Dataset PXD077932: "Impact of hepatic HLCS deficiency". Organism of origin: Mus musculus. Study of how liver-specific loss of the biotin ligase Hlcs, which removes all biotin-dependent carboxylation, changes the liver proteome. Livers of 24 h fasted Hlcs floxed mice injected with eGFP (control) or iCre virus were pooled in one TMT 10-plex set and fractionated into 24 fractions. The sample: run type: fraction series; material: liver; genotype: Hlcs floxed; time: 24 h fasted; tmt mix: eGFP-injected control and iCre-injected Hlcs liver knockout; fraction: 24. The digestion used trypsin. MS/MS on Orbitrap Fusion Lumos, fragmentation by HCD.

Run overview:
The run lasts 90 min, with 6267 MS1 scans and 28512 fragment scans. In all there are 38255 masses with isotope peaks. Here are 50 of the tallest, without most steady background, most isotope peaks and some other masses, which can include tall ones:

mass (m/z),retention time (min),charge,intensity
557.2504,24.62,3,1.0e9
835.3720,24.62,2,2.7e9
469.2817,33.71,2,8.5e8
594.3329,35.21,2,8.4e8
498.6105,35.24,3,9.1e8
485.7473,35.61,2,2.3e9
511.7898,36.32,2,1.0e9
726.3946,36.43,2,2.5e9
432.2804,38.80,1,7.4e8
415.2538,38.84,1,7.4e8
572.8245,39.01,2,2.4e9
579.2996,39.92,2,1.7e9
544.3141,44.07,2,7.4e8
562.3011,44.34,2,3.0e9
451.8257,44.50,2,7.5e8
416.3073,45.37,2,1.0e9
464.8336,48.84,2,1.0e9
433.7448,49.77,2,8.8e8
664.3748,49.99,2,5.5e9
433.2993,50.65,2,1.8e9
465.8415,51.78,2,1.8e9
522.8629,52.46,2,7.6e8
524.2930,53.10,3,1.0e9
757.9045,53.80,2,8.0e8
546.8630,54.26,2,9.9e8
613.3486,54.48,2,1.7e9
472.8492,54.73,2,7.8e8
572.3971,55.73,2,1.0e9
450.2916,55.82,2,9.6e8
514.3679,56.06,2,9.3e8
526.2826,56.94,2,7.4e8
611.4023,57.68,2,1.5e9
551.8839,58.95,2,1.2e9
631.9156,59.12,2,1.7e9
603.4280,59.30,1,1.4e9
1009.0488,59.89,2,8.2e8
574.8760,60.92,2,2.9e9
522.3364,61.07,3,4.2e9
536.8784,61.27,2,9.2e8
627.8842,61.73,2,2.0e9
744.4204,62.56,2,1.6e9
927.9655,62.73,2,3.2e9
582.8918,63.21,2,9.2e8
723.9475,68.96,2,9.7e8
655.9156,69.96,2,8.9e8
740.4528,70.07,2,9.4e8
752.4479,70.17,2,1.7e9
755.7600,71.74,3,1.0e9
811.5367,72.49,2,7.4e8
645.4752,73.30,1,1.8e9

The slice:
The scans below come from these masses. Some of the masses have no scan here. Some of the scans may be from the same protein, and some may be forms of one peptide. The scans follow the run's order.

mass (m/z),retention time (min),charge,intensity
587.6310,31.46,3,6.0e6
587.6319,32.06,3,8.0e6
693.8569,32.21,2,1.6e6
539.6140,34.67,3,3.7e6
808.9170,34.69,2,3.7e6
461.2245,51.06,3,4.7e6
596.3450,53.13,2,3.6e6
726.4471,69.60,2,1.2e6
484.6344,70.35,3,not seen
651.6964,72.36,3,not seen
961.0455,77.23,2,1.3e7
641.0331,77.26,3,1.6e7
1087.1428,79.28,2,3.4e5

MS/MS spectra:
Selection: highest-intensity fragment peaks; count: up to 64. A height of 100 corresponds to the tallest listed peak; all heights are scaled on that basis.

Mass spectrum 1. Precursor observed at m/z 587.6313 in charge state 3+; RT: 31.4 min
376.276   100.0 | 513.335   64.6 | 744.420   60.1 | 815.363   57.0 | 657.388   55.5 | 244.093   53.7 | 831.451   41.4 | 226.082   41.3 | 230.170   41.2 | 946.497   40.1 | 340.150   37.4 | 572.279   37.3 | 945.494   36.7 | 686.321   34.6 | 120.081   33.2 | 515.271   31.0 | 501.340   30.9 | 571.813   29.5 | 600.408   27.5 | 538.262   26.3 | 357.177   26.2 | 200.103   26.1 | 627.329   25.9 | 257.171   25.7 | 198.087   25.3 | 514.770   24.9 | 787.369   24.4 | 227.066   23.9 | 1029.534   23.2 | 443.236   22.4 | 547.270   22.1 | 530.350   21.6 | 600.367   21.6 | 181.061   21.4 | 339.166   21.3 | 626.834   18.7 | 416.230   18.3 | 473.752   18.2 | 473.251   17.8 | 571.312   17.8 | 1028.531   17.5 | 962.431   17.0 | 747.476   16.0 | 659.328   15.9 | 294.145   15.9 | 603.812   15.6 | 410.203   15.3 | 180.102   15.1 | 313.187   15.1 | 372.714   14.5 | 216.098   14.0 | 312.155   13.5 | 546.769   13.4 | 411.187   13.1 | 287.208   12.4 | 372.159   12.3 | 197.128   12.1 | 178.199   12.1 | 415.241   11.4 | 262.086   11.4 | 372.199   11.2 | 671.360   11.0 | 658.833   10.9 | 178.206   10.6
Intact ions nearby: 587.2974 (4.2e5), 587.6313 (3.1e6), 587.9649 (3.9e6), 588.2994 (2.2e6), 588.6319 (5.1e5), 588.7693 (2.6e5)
Fragment annotation:
376.28 → y1
513.34 → y2
257.17 → y2(2+)
600.37 → y3
657.39 → y4
744.42 → y5
372.71 → y5(2+)
831.45 → y6
416.23 → y6(2+)
945.49 → y7
473.25 → y7(2+)
546.77 → y8(2+)
244.09 → b2
357.18 → b3
1028.53 → y8-CH4SO
514.77 → y8-CH4SO(2+)
658.83 → y10-NH3(2+)
226.08 → b2-H2O
227.07 → b2-NH3
339.17 → b3-H2O
340.15 → b3-NH3
410.20 → b4-H2O
411.19 → b4-NH3
538.26 → b5-H2O
216.10 → a2
200.10 → int(AQ)
262.09 → int(M(ox)N)
313.19 → int(LAQ)
230.17 → cleaved tag
473.75 → y7(2+) M+1
515.27 → y8-CH4SO(2+) M+1
659.33 → y10-NH3(2+) M+1
946.50 → y7 M+1
Peptide matches:
* QDLAQLM(ox)NSSGSHK(tmt)	0.99

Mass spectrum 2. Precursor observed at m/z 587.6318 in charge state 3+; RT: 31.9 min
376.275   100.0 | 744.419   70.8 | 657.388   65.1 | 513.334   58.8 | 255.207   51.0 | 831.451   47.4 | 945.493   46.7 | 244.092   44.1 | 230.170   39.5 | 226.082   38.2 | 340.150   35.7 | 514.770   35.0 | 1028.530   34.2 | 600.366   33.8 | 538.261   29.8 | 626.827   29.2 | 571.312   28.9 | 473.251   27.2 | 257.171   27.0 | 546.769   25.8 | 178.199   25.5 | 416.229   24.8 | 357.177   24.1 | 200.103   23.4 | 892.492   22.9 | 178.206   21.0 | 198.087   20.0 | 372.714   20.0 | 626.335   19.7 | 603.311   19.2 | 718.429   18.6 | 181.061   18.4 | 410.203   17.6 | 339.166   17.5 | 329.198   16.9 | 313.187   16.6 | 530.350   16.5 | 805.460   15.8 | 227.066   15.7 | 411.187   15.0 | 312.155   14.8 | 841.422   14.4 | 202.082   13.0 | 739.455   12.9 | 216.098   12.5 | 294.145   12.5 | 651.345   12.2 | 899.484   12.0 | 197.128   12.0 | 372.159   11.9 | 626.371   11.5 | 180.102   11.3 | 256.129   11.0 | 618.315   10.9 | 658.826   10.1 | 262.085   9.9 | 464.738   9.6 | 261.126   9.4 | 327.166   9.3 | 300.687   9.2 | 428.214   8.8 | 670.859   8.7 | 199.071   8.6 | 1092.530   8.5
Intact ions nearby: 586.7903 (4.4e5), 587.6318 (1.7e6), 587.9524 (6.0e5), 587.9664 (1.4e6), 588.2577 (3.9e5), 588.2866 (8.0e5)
The same precursor as scan 1 and at about the same time. Recurring here: scan 1's y4, y5, y5(2+), y6, y6(2+), y7, y7(2+) and y8(2+).
Fragment annotation:
376.28 → y1
513.33 → y2
257.17 → y2(2+)
600.37 → y3
300.69 → y3(2+)
657.39 → y4
329.20 → y4(2+)
744.42 → y5
372.71 → y5(2+)
831.45 → y6
416.23 → y6(2+)
945.49 → y7
473.25 → y7(2+)
1092.53 → y8
546.77 → y8(2+)
603.31 → y9(2+)
244.09 → b2
357.18 → b3
428.21 → b4
464.74 → y7-NH3(2+)
1028.53 → y8-CH4SO
514.77 → y8-CH4SO(2+)
571.31 → y9-CH4SO(2+)
658.83 → y10-NH3(2+)
226.08 → b2-H2O
227.07 → b2-NH3
339.17 → b3-H2O
340.15 → b3-NH3
410.20 → b4-H2O
411.19 → b4-NH3
538.26 → b5-H2O
651.35 → b6-H2O
216.10 → a2
200.10 → int(AQ)
202.08 → int(NS)
261.13 → int(LM(ox))
262.09 → int(M(ox)N)
313.19 → int(LAQ)
230.17 → cleaved tag
Peptide matches:
* QDLAQLM(ox)NSSGSHK(tmt)	0.99

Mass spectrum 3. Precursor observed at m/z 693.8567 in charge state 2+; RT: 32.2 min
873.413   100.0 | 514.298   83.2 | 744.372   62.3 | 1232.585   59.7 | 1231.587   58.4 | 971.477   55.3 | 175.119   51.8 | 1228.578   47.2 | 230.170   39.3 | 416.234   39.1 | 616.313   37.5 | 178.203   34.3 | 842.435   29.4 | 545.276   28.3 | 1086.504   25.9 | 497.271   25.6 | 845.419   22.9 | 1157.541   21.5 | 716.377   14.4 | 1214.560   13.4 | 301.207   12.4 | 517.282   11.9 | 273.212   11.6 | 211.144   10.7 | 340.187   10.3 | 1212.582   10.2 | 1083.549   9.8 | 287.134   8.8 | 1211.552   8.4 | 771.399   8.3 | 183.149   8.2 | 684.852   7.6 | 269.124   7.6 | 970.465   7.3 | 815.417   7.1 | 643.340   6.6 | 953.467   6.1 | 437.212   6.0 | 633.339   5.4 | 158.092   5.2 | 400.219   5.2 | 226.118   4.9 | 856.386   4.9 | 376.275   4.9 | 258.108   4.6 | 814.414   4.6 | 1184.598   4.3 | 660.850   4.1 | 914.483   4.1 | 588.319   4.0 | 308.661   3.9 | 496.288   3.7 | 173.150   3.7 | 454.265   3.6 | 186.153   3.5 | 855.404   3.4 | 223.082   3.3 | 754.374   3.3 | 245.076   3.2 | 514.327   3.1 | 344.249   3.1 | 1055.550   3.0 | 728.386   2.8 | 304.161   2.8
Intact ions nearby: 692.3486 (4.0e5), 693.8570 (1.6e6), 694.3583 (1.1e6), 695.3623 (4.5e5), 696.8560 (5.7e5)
Fragment annotation:
175.12 → y1
304.16 → y2
514.30 → y4
643.34 → y5
771.40 → y6
842.44 → y7
971.48 → y8
1086.50 → y9
301.21 → b1
416.23 → b2
545.28 → b3
616.31 → b4
744.37 → b5
873.41 → b6
970.47 → b7
1083.55 → b8
1212.58 → b9
158.09 → y1-NH3
287.13 → y2-NH3
400.22 → y3-NH3
496.29 → y4-H2O
497.27 → y4-NH3
754.37 → y6-NH3
953.47 → y8-H2O
855.40 → b6-H2O
856.39 → b6-NH3
273.21 → a1
517.28 → a3
588.32 → a4
716.38 → a5
845.42 → a6
1055.55 → a8
1184.60 → a9
684.85 → prec-H2O(2+)
183.15 → int(PL-CO)
211.14 → int(PL)
245.08 → int(DE)
258.11 → int(QE)
340.19 → int(EPL)
230.17 → cleaved tag
Peptide matches:
* (tmt)-ADEAQEPLER	0.99

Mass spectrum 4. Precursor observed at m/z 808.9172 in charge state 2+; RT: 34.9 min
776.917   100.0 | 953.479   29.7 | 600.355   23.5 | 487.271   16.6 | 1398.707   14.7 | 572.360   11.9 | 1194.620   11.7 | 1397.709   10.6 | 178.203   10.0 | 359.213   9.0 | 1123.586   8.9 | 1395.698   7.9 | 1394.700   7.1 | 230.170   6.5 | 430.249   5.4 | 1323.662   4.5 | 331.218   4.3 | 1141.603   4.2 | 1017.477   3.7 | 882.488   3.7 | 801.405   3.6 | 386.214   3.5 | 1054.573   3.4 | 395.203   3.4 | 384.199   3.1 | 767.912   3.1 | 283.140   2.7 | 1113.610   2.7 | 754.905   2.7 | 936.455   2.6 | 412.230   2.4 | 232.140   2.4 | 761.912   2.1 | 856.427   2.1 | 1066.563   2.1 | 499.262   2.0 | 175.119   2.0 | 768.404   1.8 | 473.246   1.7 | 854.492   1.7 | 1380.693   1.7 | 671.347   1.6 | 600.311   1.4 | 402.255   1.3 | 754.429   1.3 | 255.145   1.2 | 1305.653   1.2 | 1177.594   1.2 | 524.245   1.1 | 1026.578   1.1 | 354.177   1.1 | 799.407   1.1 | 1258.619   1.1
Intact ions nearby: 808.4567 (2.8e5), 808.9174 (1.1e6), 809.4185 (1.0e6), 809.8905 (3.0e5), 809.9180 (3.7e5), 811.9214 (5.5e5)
Fragment annotation:
175.12 → y1
232.14 → y2
1017.48 → y10
1258.62 → y13
359.21 → b1
430.25 → b2
487.27 → b3
600.36 → b4
754.43 → b6
882.49 → b7
1054.57 → b9
1141.60 → b10
412.23 → y4-CH4SO
499.26 → y5-CH4SO
600.31 → y6-CH4SO
671.35 → y7-CH4SO
799.41 → y8-CH4SO
856.43 → y9-CH4SO
953.48 → y10-CH4SO
1066.56 → y11-CH4SO
1194.62 → y13-CH4SO
1123.59 → b10-H2O
331.22 → a1
402.26 → a2
572.36 → a4
854.49 → a7
1026.58 → a9
1113.61 → a10
776.92 → prec-CH4SO(2+)
283.14 → int(PGQ)
354.18 → int(PGQA)
230.17 → cleaved tag
Peptide matches:
* (tmt)-EAGLPGQATSPM(ox)GR	0.99

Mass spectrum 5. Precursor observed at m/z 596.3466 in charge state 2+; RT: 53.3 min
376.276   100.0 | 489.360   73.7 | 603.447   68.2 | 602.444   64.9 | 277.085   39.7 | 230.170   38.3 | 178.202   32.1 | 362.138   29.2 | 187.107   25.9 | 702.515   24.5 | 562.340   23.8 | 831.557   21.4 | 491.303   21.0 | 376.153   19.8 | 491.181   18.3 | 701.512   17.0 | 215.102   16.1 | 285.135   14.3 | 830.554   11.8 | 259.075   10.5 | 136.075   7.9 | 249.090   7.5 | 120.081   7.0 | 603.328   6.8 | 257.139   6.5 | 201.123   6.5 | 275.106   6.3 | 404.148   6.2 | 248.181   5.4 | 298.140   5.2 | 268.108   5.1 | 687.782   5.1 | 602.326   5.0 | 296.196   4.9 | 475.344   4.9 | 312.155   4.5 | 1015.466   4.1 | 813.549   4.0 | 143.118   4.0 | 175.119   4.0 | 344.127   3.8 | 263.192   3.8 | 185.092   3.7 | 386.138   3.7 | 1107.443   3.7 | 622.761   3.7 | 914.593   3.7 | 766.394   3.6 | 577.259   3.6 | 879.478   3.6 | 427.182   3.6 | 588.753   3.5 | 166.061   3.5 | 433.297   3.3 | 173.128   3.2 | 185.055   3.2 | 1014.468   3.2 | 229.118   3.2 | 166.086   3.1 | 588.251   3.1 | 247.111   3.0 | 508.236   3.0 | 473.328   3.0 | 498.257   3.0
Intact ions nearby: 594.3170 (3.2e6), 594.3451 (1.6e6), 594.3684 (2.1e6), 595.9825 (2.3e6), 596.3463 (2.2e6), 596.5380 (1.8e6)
Fragment annotation:
376.28 → y1
489.36 → y2
602.44 → y3
701.51 → y4
830.55 → y5
215.10 → b2
362.14 → b3
491.18 → b4
298.14 → b3-CH4SO
344.13 → b3-H2O
427.18 → b4-CH4SO
187.11 → a2
201.12 → int(EV-CO)
229.12 → int(EV)
247.11 → int(VM(ox))
249.09 → int(M(ox)E-CO)
259.08 → int(M(ox)E-H2O)
277.09 → int(M(ox)E)
376.15 → int(VM(ox)E)
230.17 → cleaved tag
Peptide matches:
* DVM(ox)EVILK(tmt)	0.99

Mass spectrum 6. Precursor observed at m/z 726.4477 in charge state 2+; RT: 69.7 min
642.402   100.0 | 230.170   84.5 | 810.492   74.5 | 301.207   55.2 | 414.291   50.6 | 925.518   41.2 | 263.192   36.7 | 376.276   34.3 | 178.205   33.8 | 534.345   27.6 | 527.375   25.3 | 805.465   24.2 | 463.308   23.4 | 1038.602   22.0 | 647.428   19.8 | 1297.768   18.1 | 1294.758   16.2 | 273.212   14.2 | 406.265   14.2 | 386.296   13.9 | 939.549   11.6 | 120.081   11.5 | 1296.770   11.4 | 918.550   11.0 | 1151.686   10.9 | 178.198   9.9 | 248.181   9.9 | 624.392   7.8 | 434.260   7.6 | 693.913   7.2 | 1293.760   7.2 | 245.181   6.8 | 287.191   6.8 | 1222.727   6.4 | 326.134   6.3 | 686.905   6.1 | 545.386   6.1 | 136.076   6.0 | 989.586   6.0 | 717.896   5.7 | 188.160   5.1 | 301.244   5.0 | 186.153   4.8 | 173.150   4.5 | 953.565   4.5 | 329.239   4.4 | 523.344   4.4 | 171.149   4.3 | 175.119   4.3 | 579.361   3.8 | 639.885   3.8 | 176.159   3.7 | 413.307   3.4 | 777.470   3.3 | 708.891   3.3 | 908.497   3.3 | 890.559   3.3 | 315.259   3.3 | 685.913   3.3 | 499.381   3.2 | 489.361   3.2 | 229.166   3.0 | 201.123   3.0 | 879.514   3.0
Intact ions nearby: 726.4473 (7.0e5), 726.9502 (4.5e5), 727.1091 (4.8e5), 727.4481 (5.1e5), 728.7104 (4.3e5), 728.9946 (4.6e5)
Fragment annotation:
376.28 → y1
463.31 → y2
534.35 → y3
647.43 → y4
810.49 → y5
925.52 → y6
1038.60 → y7
1151.69 → y8
301.21 → b1
414.29 → b2
527.38 → b3
642.40 → b4
805.47 → b5
918.55 → b6
989.59 → b7
908.50 → y6-NH3
624.39 → b4-H2O
273.21 → a1
386.30 → a2
499.38 → a3
777.47 → a5
890.56 → a6
136.08 → immonium Y
230.17 → cleaved tag
Peptide matches:
* (tmt)-AILN(deam)YIASK(tmt)	0.99

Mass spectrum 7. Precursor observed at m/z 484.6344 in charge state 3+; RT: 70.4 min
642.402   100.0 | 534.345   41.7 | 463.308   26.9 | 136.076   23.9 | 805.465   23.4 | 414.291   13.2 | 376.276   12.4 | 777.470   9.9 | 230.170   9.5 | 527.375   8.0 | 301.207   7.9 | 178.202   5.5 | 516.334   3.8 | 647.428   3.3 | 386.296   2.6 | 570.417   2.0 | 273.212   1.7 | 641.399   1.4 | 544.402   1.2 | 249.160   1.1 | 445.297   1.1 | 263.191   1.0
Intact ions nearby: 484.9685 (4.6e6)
Same neutral mass as scan 6, at another charge. Recurring here: that scan's b2, b3, b4, b5, y1, y2, y3 and y4.
Fragment annotation:
376.28 → y1
463.31 → y2
534.35 → y3
647.43 → y4
301.21 → b1
414.29 → b2
527.38 → b3
642.40 → b4
805.47 → b5
445.30 → y2-H2O
516.33 → y3-H2O
273.21 → a1
386.30 → a2
777.47 → a5
136.08 → immonium Y
230.17 → cleaved tag
Peptide matches:
* (tmt)-AILN(deam)YIASK(tmt)	0.99

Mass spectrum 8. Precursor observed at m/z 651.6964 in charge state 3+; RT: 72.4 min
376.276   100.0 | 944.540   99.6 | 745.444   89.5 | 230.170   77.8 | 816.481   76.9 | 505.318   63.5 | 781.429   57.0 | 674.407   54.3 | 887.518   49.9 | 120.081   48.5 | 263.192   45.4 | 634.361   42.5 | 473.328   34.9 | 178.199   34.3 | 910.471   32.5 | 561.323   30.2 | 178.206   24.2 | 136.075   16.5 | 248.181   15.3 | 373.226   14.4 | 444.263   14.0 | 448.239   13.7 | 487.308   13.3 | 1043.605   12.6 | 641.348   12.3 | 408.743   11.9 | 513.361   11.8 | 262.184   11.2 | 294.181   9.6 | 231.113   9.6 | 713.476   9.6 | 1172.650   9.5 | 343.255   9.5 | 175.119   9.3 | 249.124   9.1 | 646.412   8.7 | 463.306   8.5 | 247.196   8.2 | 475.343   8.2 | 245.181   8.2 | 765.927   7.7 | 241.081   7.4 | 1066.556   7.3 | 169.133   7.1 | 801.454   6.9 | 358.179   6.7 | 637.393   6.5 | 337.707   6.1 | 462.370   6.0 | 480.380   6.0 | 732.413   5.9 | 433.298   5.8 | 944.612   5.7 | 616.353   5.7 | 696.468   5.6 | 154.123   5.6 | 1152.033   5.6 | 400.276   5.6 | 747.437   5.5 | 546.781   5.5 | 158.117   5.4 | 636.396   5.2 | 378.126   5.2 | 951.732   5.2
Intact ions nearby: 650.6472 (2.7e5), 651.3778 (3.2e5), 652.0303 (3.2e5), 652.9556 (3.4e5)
Fragment annotation:
376.28 → y1
505.32 → y2
634.36 → y3
781.43 → y4
910.47 → y5
1066.56 → y7
448.24 → b1
561.32 → b2
674.41 → b3
745.44 → b4
816.48 → b5
887.52 → b6
944.54 → b7
1043.61 → b8
1172.65 → b9
487.31 → y2-H2O
616.35 → y3-H2O
646.41 → a3
120.08 → immonium F
230.17 → cleaved tag
Peptide matches:
* (tmt)-W(diox)LLAAAGVEFEEK(tmt)	0.90

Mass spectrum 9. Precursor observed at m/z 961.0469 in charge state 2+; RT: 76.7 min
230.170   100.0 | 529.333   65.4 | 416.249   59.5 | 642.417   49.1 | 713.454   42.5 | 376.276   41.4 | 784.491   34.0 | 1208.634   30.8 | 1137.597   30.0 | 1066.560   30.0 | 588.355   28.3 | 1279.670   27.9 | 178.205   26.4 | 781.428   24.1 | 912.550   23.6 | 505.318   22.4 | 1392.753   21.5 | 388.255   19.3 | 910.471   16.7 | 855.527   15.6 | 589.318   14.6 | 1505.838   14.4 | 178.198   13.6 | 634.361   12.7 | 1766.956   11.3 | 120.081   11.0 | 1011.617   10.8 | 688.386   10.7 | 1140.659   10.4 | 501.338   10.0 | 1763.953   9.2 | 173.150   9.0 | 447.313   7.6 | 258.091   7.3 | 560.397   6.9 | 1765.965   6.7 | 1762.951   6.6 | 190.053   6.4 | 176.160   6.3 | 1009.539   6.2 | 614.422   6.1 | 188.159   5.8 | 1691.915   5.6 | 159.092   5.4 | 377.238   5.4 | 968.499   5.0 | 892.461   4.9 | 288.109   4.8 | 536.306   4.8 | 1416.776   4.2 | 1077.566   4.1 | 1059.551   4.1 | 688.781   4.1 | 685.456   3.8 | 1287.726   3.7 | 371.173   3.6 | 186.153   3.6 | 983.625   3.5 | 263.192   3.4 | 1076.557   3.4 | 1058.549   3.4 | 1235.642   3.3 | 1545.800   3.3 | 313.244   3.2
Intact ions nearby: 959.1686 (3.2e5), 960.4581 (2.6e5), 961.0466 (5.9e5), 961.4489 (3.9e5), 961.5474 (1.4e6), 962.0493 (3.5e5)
Relative to scan 8, this peptide measures about 31.99 Da lighter. The peaks in common include scan 8's y1, y2, y3, y4, y5 and y7. Moved by the same mass: that scan's b1 to 416.25, b2 to 529.33, b3 to 642.42, b4 to 713.45, b5 to 784.49.
Fragment annotation:
376.28 → y1
505.32 → y2
634.36 → y3
781.43 → y4
910.47 → y5
1009.54 → y6
1066.56 → y7
1137.60 → y8
1208.63 → y9
1279.67 → y10
1392.75 → y11
1505.84 → y12
416.25 → b1
529.33 → b2
642.42 → b3
713.45 → b4
784.49 → b5
855.53 → b6
912.55 → b7
1011.62 → b8
1140.66 → b9
1287.73 → b10
1416.78 → b11
1545.80 → b12
892.46 → y5-H2O
388.26 → a1
501.34 → a2
614.42 → a3
685.46 → a4
983.63 → a8
120.08 → immonium F
159.09 → immonium W
230.17 → cleaved tag
Peptide matches:
* (tmt)-WLLAAAGVEFEEK(tmt)	0.99

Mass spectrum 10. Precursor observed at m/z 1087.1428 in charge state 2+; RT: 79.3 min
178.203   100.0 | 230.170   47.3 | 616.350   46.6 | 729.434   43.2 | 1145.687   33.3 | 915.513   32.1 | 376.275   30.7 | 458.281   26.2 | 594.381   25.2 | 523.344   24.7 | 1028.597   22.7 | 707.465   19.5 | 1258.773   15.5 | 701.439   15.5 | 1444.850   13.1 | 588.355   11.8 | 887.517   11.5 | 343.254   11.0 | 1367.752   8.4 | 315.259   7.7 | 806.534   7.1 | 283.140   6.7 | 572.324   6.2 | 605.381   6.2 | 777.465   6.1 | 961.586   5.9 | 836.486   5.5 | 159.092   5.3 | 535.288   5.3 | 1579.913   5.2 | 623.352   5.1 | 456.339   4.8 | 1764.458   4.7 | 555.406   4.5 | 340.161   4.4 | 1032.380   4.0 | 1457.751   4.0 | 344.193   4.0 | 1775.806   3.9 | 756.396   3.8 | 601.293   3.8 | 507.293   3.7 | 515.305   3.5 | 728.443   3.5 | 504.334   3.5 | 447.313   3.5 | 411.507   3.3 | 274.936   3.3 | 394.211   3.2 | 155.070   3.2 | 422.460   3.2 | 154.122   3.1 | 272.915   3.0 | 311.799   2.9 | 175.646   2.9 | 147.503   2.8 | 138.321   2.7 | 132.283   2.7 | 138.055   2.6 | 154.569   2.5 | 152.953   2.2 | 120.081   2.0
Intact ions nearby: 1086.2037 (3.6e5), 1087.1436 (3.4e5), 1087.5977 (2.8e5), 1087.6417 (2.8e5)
Fragment annotation:
376.28 → y1
523.34 → y2
594.38 → y3
707.47 → y4
806.53 → y5
1145.69 → y9
1258.77 → y10
1444.85 → y11
343.25 → b1
458.28 → b2
515.31 → b3
616.35 → b4
729.43 → b5
915.51 → b6
1028.60 → b7
1367.75 → b11
1579.91 → b13
315.26 → a1
588.36 → a4
701.44 → a5
887.52 → a6
283.14 → int(PNA)
340.16 → int(GPNA)
120.08 → immonium F
159.09 → immonium W
230.17 → cleaved tag
Peptide matches:
* (tmt)-LDGTIWLGPNAVLAFK(tmt)	0.99

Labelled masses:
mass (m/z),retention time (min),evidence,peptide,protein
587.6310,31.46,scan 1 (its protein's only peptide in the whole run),QDLAQLM(ox)NSSGSHK(tmt),Cops4 (rests on one peptide)
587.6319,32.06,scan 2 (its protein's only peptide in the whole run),QDLAQLM(ox)NSSGSHK(tmt),Cops4 (rests on one peptide)
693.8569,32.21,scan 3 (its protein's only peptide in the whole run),(tmt)-ADEAQEPLER,Rnaseh2c (rests on one peptide)
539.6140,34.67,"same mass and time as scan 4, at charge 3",(tmt)-EAGLPGQATSPM(ox)GR,Coq8a
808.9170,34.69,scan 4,(tmt)-EAGLPGQATSPM(ox)GR,Coq8a
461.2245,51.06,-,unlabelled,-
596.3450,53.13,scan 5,DVM(ox)EVILK(tmt),L2hgdh
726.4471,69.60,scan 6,(tmt)-AILN(deam)YIASK(tmt),Gsta3
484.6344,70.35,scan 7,(tmt)-AILN(deam)YIASK(tmt),Gsta3
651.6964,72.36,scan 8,(tmt)-W(diox)LLAAAGVEFEEK(tmt),Gsta3 (or a close relative)
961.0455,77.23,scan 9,(tmt)-WLLAAAGVEFEEK(tmt),Gsta3 (or a close relative)
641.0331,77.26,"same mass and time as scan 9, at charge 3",(tmt)-WLLAAAGVEFEEK(tmt),Gsta3 (or a close relative)
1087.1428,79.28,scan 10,(tmt)-LDGTIWLGPNAVLAFK(tmt),L2hgdh

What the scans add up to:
- Scans 5 and 10: 2 peptides of L-2-hydroxyglutarate dehydrogenase, mitochondrial (L2hgdh, Q91YP0). These scans cover residues 320-335 and 348-355 of its 464 residues.
- Scans 6, 7, 8 and 9: 2 peptides of Glutathione S-transferase A3 (Gsta3, P30115). These scans cover residues 21-33 and 70-78 of its 221 residues. 1 of the peptides could also come from a close relative.